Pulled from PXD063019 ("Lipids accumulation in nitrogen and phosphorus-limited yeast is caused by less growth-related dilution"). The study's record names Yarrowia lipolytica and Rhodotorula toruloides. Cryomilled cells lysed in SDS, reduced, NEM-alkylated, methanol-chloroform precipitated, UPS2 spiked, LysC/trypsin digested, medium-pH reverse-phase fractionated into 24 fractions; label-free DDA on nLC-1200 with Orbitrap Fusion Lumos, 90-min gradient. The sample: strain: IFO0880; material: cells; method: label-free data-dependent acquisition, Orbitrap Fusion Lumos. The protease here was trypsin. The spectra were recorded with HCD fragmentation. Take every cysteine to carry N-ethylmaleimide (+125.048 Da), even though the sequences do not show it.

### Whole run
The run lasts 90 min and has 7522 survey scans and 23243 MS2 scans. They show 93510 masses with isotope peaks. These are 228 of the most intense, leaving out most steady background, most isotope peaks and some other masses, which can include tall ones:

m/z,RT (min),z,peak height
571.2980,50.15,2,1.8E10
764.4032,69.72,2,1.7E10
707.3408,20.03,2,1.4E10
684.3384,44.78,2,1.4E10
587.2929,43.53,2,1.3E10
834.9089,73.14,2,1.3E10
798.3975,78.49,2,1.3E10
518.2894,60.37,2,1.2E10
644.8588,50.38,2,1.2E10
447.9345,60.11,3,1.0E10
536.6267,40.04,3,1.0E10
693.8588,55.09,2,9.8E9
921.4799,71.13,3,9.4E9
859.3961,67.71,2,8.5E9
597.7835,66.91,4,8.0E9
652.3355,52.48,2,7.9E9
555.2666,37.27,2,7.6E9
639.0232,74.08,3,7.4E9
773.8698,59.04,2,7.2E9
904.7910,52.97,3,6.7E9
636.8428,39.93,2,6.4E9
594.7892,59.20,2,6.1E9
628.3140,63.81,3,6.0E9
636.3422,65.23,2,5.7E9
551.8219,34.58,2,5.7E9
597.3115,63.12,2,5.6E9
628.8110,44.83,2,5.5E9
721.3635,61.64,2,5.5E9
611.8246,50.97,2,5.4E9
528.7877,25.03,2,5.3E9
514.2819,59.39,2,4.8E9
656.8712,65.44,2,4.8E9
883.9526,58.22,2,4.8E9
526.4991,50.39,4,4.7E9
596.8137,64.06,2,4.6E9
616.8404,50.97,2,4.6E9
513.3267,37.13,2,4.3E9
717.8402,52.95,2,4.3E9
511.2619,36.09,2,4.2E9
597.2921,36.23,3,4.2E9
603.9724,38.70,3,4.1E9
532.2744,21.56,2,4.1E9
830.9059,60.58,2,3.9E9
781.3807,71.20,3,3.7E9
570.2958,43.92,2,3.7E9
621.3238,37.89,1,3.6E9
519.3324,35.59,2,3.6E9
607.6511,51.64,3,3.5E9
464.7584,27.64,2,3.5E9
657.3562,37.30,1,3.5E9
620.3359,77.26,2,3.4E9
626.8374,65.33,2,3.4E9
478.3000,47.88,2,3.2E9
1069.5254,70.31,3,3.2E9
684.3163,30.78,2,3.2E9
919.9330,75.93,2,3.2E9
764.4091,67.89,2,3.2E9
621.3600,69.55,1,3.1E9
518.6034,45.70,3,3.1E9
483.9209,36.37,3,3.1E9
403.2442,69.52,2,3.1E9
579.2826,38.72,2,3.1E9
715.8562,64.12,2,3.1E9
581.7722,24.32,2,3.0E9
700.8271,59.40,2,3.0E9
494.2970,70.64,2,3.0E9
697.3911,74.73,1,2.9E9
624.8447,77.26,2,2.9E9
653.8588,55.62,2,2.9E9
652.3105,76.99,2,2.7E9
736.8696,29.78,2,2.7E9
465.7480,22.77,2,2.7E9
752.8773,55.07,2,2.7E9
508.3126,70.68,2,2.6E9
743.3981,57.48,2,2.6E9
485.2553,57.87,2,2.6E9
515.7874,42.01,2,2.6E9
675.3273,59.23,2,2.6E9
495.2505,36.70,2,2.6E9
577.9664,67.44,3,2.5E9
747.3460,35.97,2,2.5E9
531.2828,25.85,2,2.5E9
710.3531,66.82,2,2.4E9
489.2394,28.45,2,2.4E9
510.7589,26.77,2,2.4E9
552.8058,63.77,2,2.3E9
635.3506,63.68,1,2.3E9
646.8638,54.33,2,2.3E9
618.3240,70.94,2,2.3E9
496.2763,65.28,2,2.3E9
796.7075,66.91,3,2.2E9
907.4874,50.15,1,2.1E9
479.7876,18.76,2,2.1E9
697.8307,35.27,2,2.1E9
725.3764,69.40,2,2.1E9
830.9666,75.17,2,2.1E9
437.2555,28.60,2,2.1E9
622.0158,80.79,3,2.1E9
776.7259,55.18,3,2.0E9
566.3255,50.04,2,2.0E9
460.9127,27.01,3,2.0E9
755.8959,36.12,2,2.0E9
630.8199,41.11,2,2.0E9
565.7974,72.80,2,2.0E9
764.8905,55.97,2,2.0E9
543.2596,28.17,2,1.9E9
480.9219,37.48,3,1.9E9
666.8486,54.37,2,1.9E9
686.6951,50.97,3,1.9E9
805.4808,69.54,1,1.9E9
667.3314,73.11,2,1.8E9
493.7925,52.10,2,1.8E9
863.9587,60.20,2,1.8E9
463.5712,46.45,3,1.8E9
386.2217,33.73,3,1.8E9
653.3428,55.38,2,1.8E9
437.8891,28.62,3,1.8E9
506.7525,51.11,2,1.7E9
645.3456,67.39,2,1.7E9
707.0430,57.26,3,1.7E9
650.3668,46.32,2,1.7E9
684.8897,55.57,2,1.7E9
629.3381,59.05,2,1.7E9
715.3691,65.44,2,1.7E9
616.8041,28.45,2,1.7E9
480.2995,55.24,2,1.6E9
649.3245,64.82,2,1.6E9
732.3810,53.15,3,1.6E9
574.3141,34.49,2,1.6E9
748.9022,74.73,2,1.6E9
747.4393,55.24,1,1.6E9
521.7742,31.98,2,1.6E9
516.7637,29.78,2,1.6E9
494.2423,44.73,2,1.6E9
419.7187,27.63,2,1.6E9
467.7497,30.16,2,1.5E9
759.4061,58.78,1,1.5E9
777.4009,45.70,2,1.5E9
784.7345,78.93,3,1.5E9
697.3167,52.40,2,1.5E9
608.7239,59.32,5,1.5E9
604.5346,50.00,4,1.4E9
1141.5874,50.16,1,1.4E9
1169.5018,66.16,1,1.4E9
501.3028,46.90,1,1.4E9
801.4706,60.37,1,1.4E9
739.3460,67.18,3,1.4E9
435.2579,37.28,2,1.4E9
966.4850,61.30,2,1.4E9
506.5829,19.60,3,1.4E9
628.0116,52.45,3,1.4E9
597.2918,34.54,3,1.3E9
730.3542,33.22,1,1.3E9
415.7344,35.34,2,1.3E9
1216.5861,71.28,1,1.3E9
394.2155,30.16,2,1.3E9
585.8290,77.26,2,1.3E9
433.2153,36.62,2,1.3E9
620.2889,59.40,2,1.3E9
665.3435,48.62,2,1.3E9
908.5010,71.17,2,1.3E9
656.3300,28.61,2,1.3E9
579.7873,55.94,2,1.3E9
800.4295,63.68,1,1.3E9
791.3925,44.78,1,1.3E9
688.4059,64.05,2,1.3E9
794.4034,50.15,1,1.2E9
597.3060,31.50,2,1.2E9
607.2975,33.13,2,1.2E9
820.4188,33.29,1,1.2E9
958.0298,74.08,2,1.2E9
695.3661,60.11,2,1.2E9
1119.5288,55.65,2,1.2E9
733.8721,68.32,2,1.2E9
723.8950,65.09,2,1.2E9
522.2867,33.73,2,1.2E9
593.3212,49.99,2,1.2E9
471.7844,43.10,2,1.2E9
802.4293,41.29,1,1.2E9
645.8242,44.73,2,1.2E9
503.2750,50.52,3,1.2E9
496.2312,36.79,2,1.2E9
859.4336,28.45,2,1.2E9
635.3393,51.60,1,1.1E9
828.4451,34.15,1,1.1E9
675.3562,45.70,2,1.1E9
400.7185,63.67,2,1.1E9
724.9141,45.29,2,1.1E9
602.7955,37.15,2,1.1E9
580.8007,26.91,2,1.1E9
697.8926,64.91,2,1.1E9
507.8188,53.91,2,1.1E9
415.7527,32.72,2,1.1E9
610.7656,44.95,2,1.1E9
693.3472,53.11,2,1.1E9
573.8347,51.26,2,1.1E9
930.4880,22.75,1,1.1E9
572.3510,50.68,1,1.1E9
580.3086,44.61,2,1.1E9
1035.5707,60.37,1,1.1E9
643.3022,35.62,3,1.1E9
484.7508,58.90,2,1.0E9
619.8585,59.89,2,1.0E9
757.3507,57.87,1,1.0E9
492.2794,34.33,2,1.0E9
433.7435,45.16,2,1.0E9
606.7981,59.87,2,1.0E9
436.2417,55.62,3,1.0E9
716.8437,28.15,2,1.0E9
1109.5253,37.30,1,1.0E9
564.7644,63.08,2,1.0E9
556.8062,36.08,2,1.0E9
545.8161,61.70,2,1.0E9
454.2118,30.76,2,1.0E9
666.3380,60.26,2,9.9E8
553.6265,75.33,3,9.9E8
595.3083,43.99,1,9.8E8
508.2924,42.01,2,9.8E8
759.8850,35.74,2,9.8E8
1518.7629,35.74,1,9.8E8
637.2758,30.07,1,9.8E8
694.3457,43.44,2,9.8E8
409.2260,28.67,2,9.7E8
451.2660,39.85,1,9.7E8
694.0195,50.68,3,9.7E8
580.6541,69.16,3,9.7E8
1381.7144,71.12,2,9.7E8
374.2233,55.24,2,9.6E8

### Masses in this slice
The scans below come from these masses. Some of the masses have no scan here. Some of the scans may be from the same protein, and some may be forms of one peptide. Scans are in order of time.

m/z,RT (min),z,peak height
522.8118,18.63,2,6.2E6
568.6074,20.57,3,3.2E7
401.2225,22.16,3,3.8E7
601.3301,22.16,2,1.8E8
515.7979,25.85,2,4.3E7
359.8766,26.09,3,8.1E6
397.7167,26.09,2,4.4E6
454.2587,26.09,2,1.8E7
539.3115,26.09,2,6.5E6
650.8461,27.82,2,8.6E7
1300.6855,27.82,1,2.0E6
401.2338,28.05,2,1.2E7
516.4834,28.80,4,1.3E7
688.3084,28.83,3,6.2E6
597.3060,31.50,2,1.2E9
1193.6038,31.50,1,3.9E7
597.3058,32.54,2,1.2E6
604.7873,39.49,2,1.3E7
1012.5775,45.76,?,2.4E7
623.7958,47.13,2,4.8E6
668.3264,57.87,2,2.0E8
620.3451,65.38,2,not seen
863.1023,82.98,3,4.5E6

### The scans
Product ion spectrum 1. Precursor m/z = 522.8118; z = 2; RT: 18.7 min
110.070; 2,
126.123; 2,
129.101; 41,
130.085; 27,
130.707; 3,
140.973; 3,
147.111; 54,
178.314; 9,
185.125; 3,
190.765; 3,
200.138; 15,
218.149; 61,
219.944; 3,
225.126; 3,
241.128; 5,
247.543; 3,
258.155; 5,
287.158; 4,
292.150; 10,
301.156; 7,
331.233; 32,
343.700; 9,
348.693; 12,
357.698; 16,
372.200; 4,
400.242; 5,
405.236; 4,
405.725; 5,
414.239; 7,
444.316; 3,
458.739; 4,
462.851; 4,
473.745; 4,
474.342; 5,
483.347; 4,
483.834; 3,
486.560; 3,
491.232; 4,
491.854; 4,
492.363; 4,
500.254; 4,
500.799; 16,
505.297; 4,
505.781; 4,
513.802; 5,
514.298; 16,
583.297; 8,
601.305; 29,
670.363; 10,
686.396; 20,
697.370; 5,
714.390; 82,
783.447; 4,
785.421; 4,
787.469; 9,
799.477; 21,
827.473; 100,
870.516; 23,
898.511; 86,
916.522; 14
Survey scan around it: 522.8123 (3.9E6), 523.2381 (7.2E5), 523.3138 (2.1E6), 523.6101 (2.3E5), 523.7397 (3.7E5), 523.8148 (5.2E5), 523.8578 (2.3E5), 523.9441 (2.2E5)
Putative peptide: TRNQTILAK [0.99]
Interpreted peaks: b7 (827.473); b8 (898.511); b6 (714.390); y2 (218.149); y1 (147.111); y1-H2O (129.101); y3 (331.233); b5 (601.305); y1-NH3 (130.085); a8 (870.516); a7 (799.477); a6 (686.396); p-NH3++ (514.298); b6++ (357.698); y2-H2O (200.138); b6-H2O++ (348.693); b5-H2O++ (292.150); y7 (787.469); b5-H2O (583.297); b7++ (414.239); b5++ (301.156); p-H2O++ (513.802); b6-NH3 (697.370); b2-NH3 (241.128); b2 (258.155); b7-NH3++ (405.725); b3 (372.200); b4 (500.254); b7-H2O++ (405.236); y4 (444.316)

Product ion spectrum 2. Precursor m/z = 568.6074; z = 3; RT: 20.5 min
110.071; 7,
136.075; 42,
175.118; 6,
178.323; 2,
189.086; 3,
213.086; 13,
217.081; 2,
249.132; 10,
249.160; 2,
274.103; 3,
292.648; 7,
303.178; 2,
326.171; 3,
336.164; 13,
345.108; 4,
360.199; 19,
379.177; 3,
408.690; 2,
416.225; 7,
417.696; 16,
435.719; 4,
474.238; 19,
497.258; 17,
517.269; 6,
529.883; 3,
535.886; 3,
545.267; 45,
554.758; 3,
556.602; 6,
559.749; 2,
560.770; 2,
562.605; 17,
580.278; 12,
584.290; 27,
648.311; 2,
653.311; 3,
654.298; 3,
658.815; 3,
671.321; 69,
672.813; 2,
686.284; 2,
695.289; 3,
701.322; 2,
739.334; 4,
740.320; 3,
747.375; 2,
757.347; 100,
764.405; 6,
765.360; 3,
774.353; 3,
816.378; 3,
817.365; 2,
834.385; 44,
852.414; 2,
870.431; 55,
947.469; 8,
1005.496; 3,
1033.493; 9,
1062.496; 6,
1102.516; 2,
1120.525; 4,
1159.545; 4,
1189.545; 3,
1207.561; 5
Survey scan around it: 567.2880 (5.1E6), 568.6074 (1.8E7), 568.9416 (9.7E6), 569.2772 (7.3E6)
Putative peptide: RSTAEPDLYSSHGQR [0.99]
Interpreted peaks: b7 (757.347); y6 (671.321); b8 (870.431); b5 (545.267); y7 (834.385); Imm-Y (136.075); y5 (584.290); y3 (360.199); y8++ (474.238); p-H2O+++ (562.605); y4 (497.258); y7++ (417.696); y6++ (336.164); int. PD (213.086); y10++ (580.278); y4++ (249.132); b9 (1033.493); y8 (947.469); Imm-H (110.071); b4 (416.225); y5++ (292.648); a5 (517.269); y1 (175.118); y9 (1062.496); b11 (1207.561); b10 (1120.525); b8++ (435.719); y10 (1159.545); b7-H2O (739.334); int. ST (189.086); y6-H2O (653.311); b7++ (379.177); int. PDL (326.171); y14++ (774.353); y6-NH3 (654.298); a9 (1005.496); b7-NH3 (740.320); b11-H2O (1189.545); y7-H2O (816.378); b8-H2O (852.414); b13++ (701.322); y2 (303.178); b12++ (672.813); y7-NH3 (817.365); b10-H2O (1102.516); y7-H2O++ (408.690); b10++ (560.770)

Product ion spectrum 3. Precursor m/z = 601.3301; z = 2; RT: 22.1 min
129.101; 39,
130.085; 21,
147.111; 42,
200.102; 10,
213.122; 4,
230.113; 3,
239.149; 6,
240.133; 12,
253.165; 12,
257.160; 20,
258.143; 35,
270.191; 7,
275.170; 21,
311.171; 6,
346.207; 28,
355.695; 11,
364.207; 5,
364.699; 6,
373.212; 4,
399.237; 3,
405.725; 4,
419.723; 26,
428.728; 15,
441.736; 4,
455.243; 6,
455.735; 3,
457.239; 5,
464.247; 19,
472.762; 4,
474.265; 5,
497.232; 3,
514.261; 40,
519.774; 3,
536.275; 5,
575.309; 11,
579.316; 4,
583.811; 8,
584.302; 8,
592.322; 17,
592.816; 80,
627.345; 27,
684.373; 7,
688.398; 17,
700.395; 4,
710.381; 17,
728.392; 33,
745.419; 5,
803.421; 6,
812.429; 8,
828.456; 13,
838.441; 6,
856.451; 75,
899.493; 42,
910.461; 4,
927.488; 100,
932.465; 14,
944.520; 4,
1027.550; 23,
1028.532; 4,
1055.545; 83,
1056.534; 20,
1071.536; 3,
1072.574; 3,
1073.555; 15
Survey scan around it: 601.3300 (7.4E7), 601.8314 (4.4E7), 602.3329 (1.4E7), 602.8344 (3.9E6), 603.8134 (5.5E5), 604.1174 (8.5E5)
Putative peptide: LREDLTQAQK [0.99]
Interpreted peaks: b8 (927.488); b9 (1055.545); p-NH3++ (592.816); b7 (856.451); y1 (147.111); a8 (899.493); b4 (514.261); y1-H2O (129.101); y2-NH3 (258.143); b6 (728.392); y3 (346.207); b5 (627.345); b7-H2O++ (419.723); a9 (1027.550); y1-NH3 (130.085); y2 (275.170); y2-H2O (257.160); b8++ (464.247); p-H2O++ (592.322); b6-H2O (710.381); y6 (688.398); b7++ (428.728); y8 (932.465); a7 (828.456); b2-NH3 (253.165); y5 (575.309); b6-H2O++ (355.695); int. QA (200.102); b2 (270.191); b8-H2O++ (455.243); b7-H2O (838.441); b6++ (364.699); y7 (803.421); y9-NH3++ (536.275); y4 (474.265); y4-NH3 (457.239); b8-NH3 (910.461); a6 (700.395); int. TQ (230.113); b8-NH3++ (455.735); b3 (399.237); y9-NH3 (1071.536); b4-NH3 (497.232)

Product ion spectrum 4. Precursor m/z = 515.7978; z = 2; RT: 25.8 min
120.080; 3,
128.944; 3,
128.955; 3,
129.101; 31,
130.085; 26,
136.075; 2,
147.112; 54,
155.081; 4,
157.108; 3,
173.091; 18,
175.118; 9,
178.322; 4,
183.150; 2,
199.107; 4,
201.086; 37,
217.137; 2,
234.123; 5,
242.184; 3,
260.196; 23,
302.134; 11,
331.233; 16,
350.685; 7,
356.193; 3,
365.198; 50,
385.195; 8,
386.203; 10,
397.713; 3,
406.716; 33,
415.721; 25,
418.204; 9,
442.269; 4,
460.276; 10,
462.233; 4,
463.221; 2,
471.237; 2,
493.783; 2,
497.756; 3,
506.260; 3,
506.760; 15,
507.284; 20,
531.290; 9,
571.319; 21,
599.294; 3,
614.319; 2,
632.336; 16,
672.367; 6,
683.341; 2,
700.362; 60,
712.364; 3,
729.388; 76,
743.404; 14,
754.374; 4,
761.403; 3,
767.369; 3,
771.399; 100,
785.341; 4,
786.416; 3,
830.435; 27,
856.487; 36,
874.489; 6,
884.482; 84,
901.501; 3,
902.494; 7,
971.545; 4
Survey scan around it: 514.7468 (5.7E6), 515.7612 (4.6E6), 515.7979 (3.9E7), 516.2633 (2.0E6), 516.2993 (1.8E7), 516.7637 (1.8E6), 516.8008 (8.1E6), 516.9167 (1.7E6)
Putative peptide: RITAEEALK [0.99]
Interpreted peaks: b7 (771.399); b8 (884.482); b6 (700.362); y1 (147.112); a8 (856.487); y1-H2O (129.101); y1-NH3 (130.085); y2 (260.196); b5 (571.319); p-NH3++ (507.284); int. TA (173.091); y3 (331.233); a7 (743.404); b7++ (386.203); y4 (460.276); b6++ (350.685); a6 (672.367); y8 (874.489); y4-H2O (442.269); int. TA-H2O (155.081); b7-NH3 (754.374); y2-H2O (242.184); y7 (761.403); b6-NH3 (683.341)
Another precursor seems to contribute: AETPTLQDR (2+), giving y1 (175.118); b2 (201.086); b3 (302.134); y3 (418.204); y4 (531.290); y5 (632.336); y6 (729.388); y7 (830.435)

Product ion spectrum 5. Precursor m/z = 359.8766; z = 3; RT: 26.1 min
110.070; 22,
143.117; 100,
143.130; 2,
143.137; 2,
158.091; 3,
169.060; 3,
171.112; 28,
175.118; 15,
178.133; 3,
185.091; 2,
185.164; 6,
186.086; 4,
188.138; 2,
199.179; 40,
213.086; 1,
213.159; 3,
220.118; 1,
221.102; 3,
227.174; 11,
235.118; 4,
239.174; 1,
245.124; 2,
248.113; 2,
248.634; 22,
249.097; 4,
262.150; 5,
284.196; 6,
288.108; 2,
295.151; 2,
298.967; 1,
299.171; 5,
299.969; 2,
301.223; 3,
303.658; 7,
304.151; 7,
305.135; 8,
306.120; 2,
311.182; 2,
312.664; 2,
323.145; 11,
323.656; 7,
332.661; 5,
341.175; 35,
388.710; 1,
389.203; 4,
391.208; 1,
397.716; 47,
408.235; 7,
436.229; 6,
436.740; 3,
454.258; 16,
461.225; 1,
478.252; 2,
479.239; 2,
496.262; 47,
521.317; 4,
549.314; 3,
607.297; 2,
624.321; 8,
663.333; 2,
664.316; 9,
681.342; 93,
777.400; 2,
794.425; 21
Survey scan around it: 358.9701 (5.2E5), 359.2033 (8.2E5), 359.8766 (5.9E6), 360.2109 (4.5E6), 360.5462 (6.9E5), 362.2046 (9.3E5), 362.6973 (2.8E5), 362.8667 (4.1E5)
Putative peptide: AVLLGQHPSR [0.99]
Interpreted peaks: a2 (143.117); y6 (681.342); y7++ (397.716); y4 (496.262); int. LL-CO (199.179); y6++ (341.175); b2 (171.112); Imm-H (110.070); y4++ (248.634); y7 (794.425); y8++ (454.258); y1 (175.118); int. LL (227.174); int. GQH (323.145); y6-NH3 (664.316); y5 (624.321); y5-H2O++ (303.658); y5-NH3++ (304.151); int. VL-CO (185.164); b3 (284.196); int. LGQH (436.229); int. LGQ (299.171); y2 (262.150); y6-NH3++ (332.661); y7-NH3++ (389.203); int. GQ (186.086); int. HP (235.118); int. VL (213.159); y1-NH3 (158.091); y4-NH3 (479.239); y5-NH3 (607.297); y7-NH3 (777.400); y5++ (312.664); y4-H2O (478.252); y2-NH3 (245.124); y6-H2O (663.333); int. PS (185.091); y7-H2O++ (388.710)

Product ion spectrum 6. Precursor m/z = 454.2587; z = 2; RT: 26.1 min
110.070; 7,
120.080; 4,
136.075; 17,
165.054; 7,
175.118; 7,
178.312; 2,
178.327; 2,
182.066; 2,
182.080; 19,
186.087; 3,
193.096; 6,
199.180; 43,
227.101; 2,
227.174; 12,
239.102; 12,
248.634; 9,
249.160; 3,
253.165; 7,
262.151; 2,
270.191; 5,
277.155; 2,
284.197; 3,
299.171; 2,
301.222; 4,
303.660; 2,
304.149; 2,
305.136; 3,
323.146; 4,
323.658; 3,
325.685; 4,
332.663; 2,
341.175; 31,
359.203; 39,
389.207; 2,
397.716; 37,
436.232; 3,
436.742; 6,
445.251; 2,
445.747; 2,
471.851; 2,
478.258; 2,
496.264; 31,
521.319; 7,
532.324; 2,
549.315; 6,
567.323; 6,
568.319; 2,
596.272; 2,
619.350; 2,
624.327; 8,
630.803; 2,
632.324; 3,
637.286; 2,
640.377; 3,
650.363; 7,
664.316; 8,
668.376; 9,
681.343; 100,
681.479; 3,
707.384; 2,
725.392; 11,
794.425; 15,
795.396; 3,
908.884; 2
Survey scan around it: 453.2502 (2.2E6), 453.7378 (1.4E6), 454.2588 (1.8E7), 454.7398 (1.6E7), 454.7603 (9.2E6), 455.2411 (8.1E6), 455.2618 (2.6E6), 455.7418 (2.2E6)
Compared with scan 5, the neutral mass is about 170.11 Da lighter. The two peak together, so the shorter may have broken off the longer in the ion source. Shared peaks include that scan's y2, y4, y4++, y5, y6, y6++, y7 and y7++.
Putative peptide: LLGQHPSR [0.99]
Interpreted peaks: y6 (681.343); a2 (199.180); y3 (359.203); y7++ (397.716); y4 (496.264); y6++ (341.175); y7 (794.425); b2 (227.174); y4++ (248.634); y5 (624.327); y6-NH3 (664.316); y1 (175.118); a5 (521.319); Imm-H (110.070); b5 (549.315); int. GQH (323.146); b3 (284.197); int. LGQH (436.232); int. GQ (186.087); y2 (262.151); y7-NH3++ (389.207); p-NH3++ (445.747); p-H2O++ (445.251); y6-NH3++ (332.663); y5-NH3++ (304.149); int. LGQ (299.171); y4-H2O (478.258); y5-H2O++ (303.660)

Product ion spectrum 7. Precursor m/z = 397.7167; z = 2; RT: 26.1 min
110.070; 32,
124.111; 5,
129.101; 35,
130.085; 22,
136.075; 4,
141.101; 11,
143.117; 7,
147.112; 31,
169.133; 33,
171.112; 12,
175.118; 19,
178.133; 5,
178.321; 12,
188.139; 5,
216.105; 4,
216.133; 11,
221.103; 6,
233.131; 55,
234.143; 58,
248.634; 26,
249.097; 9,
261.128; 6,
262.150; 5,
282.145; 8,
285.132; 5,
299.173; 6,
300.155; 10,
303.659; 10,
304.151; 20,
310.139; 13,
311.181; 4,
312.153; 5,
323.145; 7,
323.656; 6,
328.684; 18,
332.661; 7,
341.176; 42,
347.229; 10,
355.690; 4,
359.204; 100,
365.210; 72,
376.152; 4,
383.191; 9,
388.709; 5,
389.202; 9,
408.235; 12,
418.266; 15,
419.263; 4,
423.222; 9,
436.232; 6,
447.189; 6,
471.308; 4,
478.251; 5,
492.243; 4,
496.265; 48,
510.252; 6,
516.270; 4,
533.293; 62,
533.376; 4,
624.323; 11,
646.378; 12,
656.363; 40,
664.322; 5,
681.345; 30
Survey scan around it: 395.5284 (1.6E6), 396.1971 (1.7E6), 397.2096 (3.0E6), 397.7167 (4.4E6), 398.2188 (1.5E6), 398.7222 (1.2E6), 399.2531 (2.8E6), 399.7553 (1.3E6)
Relative to scan 6, the neutral mass is about 113.08 Da lighter. The two peak together, so the shorter may have broken off the longer in the ion source. Shared peaks include that scan's y1, y2, y3, y4, y4++, y5, y6 and y6++. Shifted by that mass: scan 6's b3 to 171.112 (b2 here), b5 to 436.232 (b4 here).
Putative peptide: LGQHPSR [0.99]
Interpreted peaks: y3 (359.204); b5 (533.293); y4 (496.265); y6++ (341.176); Imm-H (110.070); y6 (681.345); y4++ (248.634); y5-NH3++ (304.151); y1 (175.118); a4 (408.235); b2 (171.112); y5 (624.323); y5-H2O++ (303.659); p-NH3++ (389.202); b3-NH3 (282.145); y6-NH3++ (332.661); a2 (143.117); int. GQH (323.145); b3 (299.173); b4 (436.232); y6-NH3 (664.322); p-H2O++ (388.709); y4-H2O (478.251); y2 (262.150)

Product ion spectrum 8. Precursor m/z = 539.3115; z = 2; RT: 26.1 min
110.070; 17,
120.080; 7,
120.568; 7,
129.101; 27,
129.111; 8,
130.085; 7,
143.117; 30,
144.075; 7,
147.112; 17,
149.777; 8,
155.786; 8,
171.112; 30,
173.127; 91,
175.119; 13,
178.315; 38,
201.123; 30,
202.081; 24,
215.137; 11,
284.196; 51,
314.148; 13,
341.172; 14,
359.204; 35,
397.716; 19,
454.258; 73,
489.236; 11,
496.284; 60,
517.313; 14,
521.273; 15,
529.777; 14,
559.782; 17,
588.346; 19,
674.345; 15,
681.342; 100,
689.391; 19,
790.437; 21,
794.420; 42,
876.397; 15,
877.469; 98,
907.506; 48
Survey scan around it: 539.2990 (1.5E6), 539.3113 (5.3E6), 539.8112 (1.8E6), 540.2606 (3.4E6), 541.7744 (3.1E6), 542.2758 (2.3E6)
The same neutral mass as scan 5, in a different charge state and at about the same time. Recurring here: that scan's b2, b3, y1, y6, y6++, y7, y7++ and y8++.
Putative peptide: AVLLGQHPSR [0.98]
Interpreted peaks: y6 (681.342); y8++ (454.258); b3 (284.196); y8 (907.506); y7 (794.420); y3 (359.204); a2 (143.117); b2 (171.112); y7++ (397.716); Imm-H (110.070); y6++ (341.172); y1 (175.119)

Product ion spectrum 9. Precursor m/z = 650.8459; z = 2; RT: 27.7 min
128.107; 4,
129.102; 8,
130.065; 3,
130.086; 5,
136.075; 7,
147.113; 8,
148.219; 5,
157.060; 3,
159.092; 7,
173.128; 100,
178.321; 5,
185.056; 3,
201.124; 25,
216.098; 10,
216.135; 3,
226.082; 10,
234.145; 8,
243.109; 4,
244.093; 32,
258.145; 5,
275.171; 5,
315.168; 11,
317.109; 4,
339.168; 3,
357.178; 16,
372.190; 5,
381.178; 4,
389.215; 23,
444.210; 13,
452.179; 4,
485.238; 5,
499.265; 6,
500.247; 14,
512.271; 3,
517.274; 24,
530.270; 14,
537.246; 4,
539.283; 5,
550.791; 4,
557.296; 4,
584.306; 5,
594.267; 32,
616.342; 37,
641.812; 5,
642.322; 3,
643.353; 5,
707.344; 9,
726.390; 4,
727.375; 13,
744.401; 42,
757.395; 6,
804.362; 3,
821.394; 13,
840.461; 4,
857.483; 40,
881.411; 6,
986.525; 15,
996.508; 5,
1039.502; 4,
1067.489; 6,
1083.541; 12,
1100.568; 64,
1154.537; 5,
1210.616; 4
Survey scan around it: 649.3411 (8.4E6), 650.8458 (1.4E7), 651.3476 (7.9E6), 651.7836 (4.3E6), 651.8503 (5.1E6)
Putative peptide: TVNELQVQNQK [0.99]
Interpreted peaks: a2 (173.128); y9 (1100.568); y6 (744.401); y7 (857.483); y5 (616.342); int. NE (244.093); b2 (201.124); y4 (517.274); y3 (389.215); int. NEL (357.178); y8 (986.525); y4-NH3 (500.247); y6-NH3 (727.375); b4 (444.210); y9-NH3 (1083.541); b3 (315.168); int. NE-H2O (226.082); int. NE-CO (216.098); y1-H2O (129.102); y1 (147.113); y4-H2O (499.265); int. NELQ (485.238); y1-NH3 (130.086); y3-NH3 (372.190); y2 (275.171); b5-H2O (539.283); y2-NH3 (258.145); y9++ (550.791); int. QN (243.109); y7-NH3 (840.461); b5 (557.296); int. NEL-H2O (339.168)

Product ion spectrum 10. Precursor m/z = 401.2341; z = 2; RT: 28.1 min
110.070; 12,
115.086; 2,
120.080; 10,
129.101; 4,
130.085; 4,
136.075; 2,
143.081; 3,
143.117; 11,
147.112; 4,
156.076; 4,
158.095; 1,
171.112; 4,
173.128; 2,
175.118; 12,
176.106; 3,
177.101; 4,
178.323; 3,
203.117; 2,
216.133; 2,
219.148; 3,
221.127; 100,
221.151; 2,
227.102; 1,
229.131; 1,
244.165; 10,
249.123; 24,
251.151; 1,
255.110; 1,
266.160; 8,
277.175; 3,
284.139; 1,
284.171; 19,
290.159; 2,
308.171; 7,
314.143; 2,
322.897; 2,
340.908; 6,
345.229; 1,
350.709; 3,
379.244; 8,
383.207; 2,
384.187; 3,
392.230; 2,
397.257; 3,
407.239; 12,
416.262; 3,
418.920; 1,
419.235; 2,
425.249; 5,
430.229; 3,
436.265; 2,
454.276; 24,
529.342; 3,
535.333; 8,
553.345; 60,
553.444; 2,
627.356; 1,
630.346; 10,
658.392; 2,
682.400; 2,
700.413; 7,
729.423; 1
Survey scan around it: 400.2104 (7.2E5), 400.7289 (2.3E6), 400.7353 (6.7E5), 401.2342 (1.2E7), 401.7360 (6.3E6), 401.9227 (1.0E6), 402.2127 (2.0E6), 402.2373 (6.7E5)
Putative peptide: TFVGLHK [0.99]
Interpreted peaks: a2 (221.127); y5 (553.345); y4 (454.276); b2 (249.123); y2 (284.171); int. VGLH (407.239); Imm-H (110.070); int. GL-CO (143.117); Imm-F (120.080); y2-H2O (266.160); y3-H2O (379.244); y6 (700.413); int. GLH (308.171); y1 (147.112); y1-H2O (129.101); int. GL (171.112); y1-NH3 (130.085); y6++ (350.709); y3 (397.257); y5++ (277.175); y4-H2O (436.265); p-H2O++ (392.230); int. LH (251.151)

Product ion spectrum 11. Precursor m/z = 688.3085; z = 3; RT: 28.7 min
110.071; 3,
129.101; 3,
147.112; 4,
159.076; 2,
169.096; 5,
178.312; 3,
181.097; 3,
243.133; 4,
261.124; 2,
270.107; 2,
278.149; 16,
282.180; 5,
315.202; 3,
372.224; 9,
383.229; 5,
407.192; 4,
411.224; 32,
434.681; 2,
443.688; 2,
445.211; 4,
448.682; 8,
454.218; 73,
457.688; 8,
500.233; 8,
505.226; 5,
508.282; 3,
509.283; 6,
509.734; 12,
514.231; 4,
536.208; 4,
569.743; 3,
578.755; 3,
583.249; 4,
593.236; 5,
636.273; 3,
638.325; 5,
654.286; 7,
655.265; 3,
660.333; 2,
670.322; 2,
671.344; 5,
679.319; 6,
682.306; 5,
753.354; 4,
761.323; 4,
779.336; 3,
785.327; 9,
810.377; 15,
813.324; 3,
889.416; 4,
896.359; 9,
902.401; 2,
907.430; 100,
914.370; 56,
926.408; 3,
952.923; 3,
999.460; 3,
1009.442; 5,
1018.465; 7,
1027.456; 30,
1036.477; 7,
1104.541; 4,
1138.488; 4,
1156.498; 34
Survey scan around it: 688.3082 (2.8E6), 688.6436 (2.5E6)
Putative peptide: TGTGEHAMEIEPGDEHGPAK [0.99]
Interpreted peaks: y9 (907.430); y9++ (454.218); b9 (914.370); b11 (1156.498); b10 (1027.456); y8 (810.377); y10-H2O++ (509.734); y4 (372.224); b9-H2O (896.359); b8 (785.327); b9-H2O++ (448.682); b9++ (457.688); y10 (1036.477); b7 (654.286); y10-H2O (1018.465); y5 (509.283); int. PGDEHG (593.236); p-H2O+++ (682.306); b10-H2O++ (505.226); int. PA (169.096); y6 (638.325); b10-H2O (1009.442); y9-H2O (889.416); int. PGDEH (536.208); int. EI (243.133); y7 (753.354); y1 (147.112); b11-H2O (1138.488); b6 (583.249); b10++ (514.231); y9-H2O++ (445.211); b11++ (578.755); b11-H2O++ (569.743); Imm-H (110.071); a10 (999.460); y18++ (952.923); y3 (315.202); b7-H2O (636.273); y1-H2O (129.101); b2 (159.076); int. PGD (270.107); y17++ (902.401)

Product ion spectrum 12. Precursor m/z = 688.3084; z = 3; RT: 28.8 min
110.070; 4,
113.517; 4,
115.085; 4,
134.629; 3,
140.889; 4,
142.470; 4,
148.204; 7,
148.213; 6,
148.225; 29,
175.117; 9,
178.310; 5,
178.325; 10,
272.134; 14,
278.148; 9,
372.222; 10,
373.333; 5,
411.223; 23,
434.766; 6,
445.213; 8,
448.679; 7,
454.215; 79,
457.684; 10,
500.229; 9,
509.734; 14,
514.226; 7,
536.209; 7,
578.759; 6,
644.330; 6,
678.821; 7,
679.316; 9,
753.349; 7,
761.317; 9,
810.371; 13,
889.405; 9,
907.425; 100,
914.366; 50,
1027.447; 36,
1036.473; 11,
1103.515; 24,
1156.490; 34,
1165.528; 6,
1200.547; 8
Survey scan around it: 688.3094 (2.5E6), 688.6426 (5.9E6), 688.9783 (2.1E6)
Same precursor as scan 11 and at about the same time. Recurring here: that scan's b10++, b11, y4, y7, y8, y9, y9++ and y10.
Putative peptide: TGTGEHAMEIEPGDEHGPAK [0.90]
Interpreted peaks: y9 (907.425); y9++ (454.215); b9 (914.366); b10 (1027.447); b11 (1156.490); y10-H2O++ (509.734); y8 (810.371); y10 (1036.473); b9++ (457.684); y4 (372.222); y9-H2O (889.405); y9-H2O++ (445.213); b9-H2O++ (448.679); b10++ (514.226); y7 (753.349); int. PGDEH (536.209); Imm-H (110.070)

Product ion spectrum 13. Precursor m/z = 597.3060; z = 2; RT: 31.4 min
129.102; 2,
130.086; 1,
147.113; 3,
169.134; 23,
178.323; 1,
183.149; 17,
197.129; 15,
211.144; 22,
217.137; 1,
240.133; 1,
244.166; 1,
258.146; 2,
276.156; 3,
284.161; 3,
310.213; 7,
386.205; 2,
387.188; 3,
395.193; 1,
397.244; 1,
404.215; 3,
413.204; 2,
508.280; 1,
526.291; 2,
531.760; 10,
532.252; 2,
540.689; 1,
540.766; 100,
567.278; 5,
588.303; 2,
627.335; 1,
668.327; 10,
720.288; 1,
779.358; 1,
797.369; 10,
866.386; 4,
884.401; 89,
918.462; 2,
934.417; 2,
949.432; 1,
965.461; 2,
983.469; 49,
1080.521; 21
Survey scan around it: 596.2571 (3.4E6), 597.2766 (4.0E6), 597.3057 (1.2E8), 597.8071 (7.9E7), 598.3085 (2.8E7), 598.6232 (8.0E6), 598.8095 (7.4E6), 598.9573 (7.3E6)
Putative peptide: LPVSETYQEK [0.99]
Interpreted peaks: y9++ (540.766); y7 (884.401); y8 (983.469); int. PV-CO (169.134); b2 (211.144); y9 (1080.521); a2 (183.149); int. PV (197.129); y5 (668.327); y6 (797.369); y9-H2O++ (531.760); b3 (310.213); y4 (567.278); y7-H2O (866.386); y2 (276.156); int. PVS (284.161); y3 (404.215); y1 (147.113); y3-NH3 (387.188); y8-H2O (965.461); y1-H2O (129.102); p-H2O++ (588.303); y2-H2O (258.146); y3-H2O (386.205); int. PVSE (413.204); b8 (918.462); y9-NH3++ (532.252); b5 (526.291); y1-NH3 (130.086); y6-H2O (779.358); b4 (397.244); b5-H2O (508.280); b6 (627.335)

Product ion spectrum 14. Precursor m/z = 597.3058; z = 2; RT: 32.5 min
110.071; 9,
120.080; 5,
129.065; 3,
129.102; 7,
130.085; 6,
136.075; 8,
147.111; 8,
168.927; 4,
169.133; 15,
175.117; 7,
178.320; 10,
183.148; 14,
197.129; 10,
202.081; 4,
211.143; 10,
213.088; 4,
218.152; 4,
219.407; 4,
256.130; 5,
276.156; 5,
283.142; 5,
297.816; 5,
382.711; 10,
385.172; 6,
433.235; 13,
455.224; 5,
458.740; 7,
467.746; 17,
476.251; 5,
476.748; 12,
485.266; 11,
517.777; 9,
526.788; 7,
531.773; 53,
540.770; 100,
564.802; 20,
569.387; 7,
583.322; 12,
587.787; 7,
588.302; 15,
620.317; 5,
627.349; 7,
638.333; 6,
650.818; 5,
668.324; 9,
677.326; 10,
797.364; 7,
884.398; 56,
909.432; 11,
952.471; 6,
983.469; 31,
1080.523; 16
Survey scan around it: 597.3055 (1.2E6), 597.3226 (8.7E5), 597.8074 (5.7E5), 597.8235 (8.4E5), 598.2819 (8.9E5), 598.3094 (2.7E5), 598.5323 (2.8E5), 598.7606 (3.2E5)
The same precursor as scan 13. Recurring here: that scan's y1, y2, y5, y6, y7, y8, y9 and y9++.
Putative peptide: LPVSETYQEK [0.99]
Interpreted peaks: y9++ (540.770); y7 (884.398); y8 (983.469); y9 (1080.523); p-H2O++ (588.302); int. PV-CO (169.133); a2 (183.148); b2 (211.143); int. PV (197.129); y5 (668.324); y1 (147.111); Imm-Y (136.075); y6 (797.364); y1-H2O (129.102); y1-NH3 (130.085); y2 (276.156)

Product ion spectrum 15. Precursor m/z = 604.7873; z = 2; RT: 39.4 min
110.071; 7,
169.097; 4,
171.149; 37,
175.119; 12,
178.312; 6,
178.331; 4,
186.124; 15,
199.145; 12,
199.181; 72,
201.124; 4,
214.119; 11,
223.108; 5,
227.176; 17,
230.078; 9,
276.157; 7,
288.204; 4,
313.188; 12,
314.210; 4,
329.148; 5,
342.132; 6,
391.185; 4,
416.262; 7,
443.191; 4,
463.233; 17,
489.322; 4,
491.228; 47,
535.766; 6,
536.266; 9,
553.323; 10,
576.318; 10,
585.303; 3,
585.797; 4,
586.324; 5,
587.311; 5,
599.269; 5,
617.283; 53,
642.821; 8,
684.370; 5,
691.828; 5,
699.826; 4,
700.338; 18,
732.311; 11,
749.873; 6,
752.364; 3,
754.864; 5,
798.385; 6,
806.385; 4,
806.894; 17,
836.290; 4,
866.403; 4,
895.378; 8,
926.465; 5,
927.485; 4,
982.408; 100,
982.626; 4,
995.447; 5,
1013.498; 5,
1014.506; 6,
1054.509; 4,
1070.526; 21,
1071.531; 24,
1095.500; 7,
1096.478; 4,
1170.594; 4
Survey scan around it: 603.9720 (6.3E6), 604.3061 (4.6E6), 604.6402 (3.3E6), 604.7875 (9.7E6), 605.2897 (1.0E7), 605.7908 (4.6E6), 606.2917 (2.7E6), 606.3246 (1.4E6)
Putative peptide: LISYDPEDEK [0.99]
Interpreted peaks: y8 (982.408); a2 (199.181); y5 (617.283); b2 (227.176); y6 (732.311); y7 (895.378); y2 (276.157); y9 (1095.500); int. DPE (342.132); y5-H2O (599.269); b3 (314.210); y3 (391.185)

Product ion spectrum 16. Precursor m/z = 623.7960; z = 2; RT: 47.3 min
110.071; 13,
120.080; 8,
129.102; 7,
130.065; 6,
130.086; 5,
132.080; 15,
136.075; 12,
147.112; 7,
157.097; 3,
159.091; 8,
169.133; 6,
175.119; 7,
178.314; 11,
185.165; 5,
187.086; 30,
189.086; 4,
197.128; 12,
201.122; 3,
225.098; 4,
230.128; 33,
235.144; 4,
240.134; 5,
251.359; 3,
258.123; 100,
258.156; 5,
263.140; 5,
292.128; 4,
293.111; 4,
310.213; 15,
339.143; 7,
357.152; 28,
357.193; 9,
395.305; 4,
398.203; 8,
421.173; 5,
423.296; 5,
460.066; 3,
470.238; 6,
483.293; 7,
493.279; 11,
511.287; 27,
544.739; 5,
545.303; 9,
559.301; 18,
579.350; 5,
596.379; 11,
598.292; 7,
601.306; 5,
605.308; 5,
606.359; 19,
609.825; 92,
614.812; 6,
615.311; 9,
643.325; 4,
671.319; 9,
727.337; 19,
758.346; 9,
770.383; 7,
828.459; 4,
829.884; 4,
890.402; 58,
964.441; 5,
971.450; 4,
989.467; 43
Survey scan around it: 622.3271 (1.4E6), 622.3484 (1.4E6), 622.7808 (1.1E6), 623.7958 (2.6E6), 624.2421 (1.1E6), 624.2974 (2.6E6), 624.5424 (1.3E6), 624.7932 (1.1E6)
Putative peptide: AWVYEQIHSN [0.99]
Interpreted peaks: b2 (258.123); y7 (890.402); y8 (989.467); a2 (230.128); y3 (357.152); y6 (727.337); Imm-H (110.071); Imm-Y (136.075); b3 (357.193); Imm-W (159.091); y5 (598.292); y3-H2O (339.143); y4 (470.238); int. YEQ (421.173); int. VY (263.140); int. VY-CO (235.144); y8-H2O (971.450); int. YE (293.111); int. HS (225.098)

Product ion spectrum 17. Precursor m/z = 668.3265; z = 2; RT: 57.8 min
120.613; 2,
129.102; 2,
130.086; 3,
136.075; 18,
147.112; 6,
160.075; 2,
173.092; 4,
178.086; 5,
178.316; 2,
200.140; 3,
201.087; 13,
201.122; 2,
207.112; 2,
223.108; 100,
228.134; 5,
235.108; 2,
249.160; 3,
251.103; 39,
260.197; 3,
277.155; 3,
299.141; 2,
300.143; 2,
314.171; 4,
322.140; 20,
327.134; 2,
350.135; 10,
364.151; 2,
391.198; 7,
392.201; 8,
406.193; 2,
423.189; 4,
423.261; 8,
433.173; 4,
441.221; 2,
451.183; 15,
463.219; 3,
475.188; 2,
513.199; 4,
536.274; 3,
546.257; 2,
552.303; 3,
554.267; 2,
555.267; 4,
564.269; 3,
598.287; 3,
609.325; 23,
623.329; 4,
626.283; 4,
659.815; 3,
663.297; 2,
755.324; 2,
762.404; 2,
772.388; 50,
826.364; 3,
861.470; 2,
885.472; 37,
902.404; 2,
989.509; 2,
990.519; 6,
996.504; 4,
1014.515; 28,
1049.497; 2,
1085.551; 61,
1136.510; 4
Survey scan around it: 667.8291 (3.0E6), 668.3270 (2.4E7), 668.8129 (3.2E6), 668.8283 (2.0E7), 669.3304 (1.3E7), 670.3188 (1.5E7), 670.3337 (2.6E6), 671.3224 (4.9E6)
Putative peptide: SYAEIYGEYIK [0.99]
Interpreted peaks: a2 (223.108); y9 (1085.551); y6 (772.388); b2 (251.103); y7 (885.472); y8 (1014.515); y5 (609.325); b3 (322.140); Imm-Y (136.075); b4 (451.183); int. AE (201.087); int. YGE (350.135); y3 (423.261); y1 (147.112); int. AEI (314.171); b4-H2O (433.173); int. AE-CO (173.092); int. YGEY (513.199); y8-H2O (996.504); a4 (423.189); y2 (260.197); int. EIYG (463.219); b5 (564.269); a5 (536.274); int. IY-CO (249.160); y1-NH3 (130.086); y4 (552.303); int. IY (277.155); p-NH3++ (659.815); int. YAE (364.151); int. YA-CO (207.112); int. YA (235.108); y1-H2O (129.102); b5-H2O (546.257)

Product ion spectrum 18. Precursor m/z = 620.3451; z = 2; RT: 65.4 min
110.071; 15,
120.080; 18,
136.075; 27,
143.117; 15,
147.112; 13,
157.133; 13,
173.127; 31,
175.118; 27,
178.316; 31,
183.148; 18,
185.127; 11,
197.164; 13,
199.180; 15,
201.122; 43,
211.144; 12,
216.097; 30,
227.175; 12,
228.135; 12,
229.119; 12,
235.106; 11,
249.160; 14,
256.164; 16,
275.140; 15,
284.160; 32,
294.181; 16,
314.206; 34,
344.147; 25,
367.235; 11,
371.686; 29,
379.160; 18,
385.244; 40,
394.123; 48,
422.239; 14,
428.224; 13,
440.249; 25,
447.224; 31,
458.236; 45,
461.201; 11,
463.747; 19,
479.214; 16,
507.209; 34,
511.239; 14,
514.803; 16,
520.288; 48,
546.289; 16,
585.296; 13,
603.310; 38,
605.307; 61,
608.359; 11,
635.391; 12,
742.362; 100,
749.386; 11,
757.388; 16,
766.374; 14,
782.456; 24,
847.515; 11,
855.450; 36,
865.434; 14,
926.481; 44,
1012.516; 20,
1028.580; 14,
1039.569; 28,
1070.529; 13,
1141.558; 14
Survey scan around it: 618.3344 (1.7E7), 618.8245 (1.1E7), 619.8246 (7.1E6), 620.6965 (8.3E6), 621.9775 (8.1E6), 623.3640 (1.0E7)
Putative peptide: SLLALHFPADR [0.99]
Interpreted peaks: y6 (742.362); y5 (605.307); y9++ (520.288); y4 (458.236); y8 (926.481); b2 (201.122); b4 (385.244); y7 (855.450); b3 (314.206); a2 (173.127); y6++ (371.686); y9 (1039.569); y1 (175.118); b7 (782.456); y8++ (463.747); Imm-F (120.080); Imm-H (110.071); int. LL-CO (199.180); int. LA-CO (157.133); y7++ (428.224); b6 (635.391); int. LL (227.175); int. LA (185.127); b4-H2O (367.235)

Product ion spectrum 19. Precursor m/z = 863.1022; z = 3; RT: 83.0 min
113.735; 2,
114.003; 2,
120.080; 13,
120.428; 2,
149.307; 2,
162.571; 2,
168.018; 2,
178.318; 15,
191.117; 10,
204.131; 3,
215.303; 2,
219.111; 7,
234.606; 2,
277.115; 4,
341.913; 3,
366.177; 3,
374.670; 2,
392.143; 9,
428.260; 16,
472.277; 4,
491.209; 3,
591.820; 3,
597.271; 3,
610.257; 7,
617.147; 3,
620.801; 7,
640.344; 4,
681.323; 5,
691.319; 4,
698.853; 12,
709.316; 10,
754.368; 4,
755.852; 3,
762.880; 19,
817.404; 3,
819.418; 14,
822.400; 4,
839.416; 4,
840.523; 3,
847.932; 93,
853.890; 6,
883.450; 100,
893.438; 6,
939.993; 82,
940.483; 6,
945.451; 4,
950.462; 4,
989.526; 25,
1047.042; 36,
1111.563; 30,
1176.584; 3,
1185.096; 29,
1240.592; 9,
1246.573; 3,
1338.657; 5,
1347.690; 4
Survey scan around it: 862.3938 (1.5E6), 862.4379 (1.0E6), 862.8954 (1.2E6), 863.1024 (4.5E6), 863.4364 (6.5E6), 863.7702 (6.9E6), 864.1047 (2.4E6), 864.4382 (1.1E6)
Putative peptide: AFFEDVIAGIQRPPNEYPDGVPR [0.99]
Interpreted peaks: y16++ (883.450); y15++ (847.932); y17++ (939.993); y19++ (1047.042); y20++ (1111.563); y21++ (1185.096); y18++ (989.526); y13++ (762.880); y4 (428.260); y14++ (819.418); Imm-F (120.080); y12++ (698.853); a2 (191.117); b6 (709.316); y11 (1240.592); int. FED (392.143); y11++ (620.801); b2 (219.111); b8 (893.438); a6 (681.323); b7 (822.400); y6 (640.344); b12 (1347.690); b9 (950.462); y13-NH3++ (754.368); y15-NH3++ (839.416); int. FE (277.115); y21-NH3++ (1176.584); int. FEDV (491.209); b3 (366.177)

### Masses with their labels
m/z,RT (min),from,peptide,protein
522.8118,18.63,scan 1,TRNQTILAK,BY PROTMAP: gi|472585579|gb|EMS23130.1| nucleoprotein TPR [Rhodosporidium toruloides NP11] gi|647400737|emb|CDR46462.1| RHTO0S12e04720g1_1 [Rhodosporidium toruloides] (A0A0K3CLX6)
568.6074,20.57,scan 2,RSTAEPDLYSSHGQR,ATPase (A0A2T0A3B3)
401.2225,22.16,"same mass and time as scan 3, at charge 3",LREDLTQAQK,BY PROTMAP: gi|472585579|gb|EMS23130.1| nucleoprotein TPR [Rhodosporidium toruloides NP11] gi|647400737|emb|CDR46462.1| RHTO0S12e04720g1_1 [Rhodosporidium toruloides] (A0A0K3CLX6)
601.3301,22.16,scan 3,LREDLTQAQK,BY PROTMAP: gi|472585579|gb|EMS23130.1| nucleoprotein TPR [Rhodosporidium toruloides NP11] gi|647400737|emb|CDR46462.1| RHTO0S12e04720g1_1 [Rhodosporidium toruloides] (A0A0K3CLX6)
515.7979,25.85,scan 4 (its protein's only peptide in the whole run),RITAEEALK,cyclin-dependent kinase (A0A0K3C5S3) (rests on one peptide)
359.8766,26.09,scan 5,AVLLGQHPSR,Uncharacterized protein (A0A0K3CQ61)
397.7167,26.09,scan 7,LGQHPSR,Uncharacterized protein (A0A0K3CQ61)
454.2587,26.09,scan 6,LLGQHPSR,Uncharacterized protein (A0A0K3CQ61)
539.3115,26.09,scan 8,AVLLGQHPSR,Uncharacterized protein (A0A0K3CQ61)
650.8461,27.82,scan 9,TVNELQVQNQK,BY PROTMAP: gi|472585579|gb|EMS23130.1| nucleoprotein TPR [Rhodosporidium toruloides NP11] gi|647400737|emb|CDR46462.1| RHTO0S12e04720g1_1 [Rhodosporidium toruloides] (A0A0K3CLX6)
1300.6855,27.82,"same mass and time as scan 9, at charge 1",TVNELQVQNQK,BY PROTMAP: gi|472585579|gb|EMS23130.1| nucleoprotein TPR [Rhodosporidium toruloides NP11] gi|647400737|emb|CDR46462.1| RHTO0S12e04720g1_1 [Rhodosporidium toruloides] (A0A0K3CLX6)
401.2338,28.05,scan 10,TFVGLHK,FGENESH: predicted gene_3.546 protein (A0A0K3C905)
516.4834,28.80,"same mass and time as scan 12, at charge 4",TGTGEHAMEIEPGDEHGPAK,ATPase (A0A2T0A3B3)
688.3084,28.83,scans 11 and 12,TGTGEHAMEIEPGDEHGPAK,ATPase (A0A2T0A3B3)
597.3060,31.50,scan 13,LPVSETYQEK,"3'(2'),5'-bisphosphate nucleotidase (A0A0K3CNG3)"
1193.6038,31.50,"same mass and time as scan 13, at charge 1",LPVSETYQEK,"3'(2'),5'-bisphosphate nucleotidase (A0A0K3CNG3)"
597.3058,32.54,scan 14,LPVSETYQEK,"3'(2'),5'-bisphosphate nucleotidase (A0A0K3CNG3)"
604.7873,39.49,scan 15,LISYDPEDEK,FGENESH: predicted gene_3.546 protein (A0A0K3C905)
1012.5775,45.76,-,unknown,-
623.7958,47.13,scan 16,AWVYEQIHSN,Uncharacterized protein (A0A0K3CQ61)
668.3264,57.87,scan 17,SYAEIYGEYIK,BY PROTMAP: gi|472585579|gb|EMS23130.1| nucleoprotein TPR [Rhodosporidium toruloides NP11] gi|647400737|emb|CDR46462.1| RHTO0S12e04720g1_1 [Rhodosporidium toruloides] (A0A0K3CLX6)
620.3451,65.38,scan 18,SLLALHFPADR,"3'(2'),5'-bisphosphate nucleotidase (A0A0K3CNG3)"
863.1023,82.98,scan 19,AFFEDVIAGIQRPPNEYPDGVPR,ATPase (A0A2T0A3B3)

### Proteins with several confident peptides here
- Scans 1, 3, 9 and 17: 4 peptides of BY PROTMAP: gi|472585579|gb|EMS23130.1| nucleoprotein TPR [Rhodosporidium toruloides NP11] gi|647400737|emb|CDR46462.1| RHTO0S12e04720g1_1 [Rhodosporidium toruloides] (FGENESH: predicted gene_14.70, A0A0K3CLX6). These scans cover residues 375-385, 533-543, 663-672 and 1324-1332 of its 1950 residues.
- Scans 2, 11, 12 and 19: 3 peptides of ATPase (AAT19DRAFT_16433, A0A2T0A3B3). These scans cover residues 14-28, 996-1018 and 1269-1288 of its 1565 residues.
- Scans 5, 6, 7, 8 and 16: 4 peptides of Uncharacterized protein (FGENESH: predicted gene_14.26, A0A0K3CQ61). These scans cover residues 26-35 and 119-128 of its 134 residues.
- Scans 10 and 15: 2 peptides of FGENESH: predicted gene_3.546 protein (FGENESH: predicted gene_3.546, A0A0K3C905). These scans cover residues 225-231 and 312-321 of its 529 residues.
- Scans 13, 14 and 18: 2 peptides of 3'(2'),5'-bisphosphate nucleotidase (FGENESH: predicted gene_13.209, A0A0K3CNG3). These scans cover residues 58-68 and 281-290 of its 354 residues.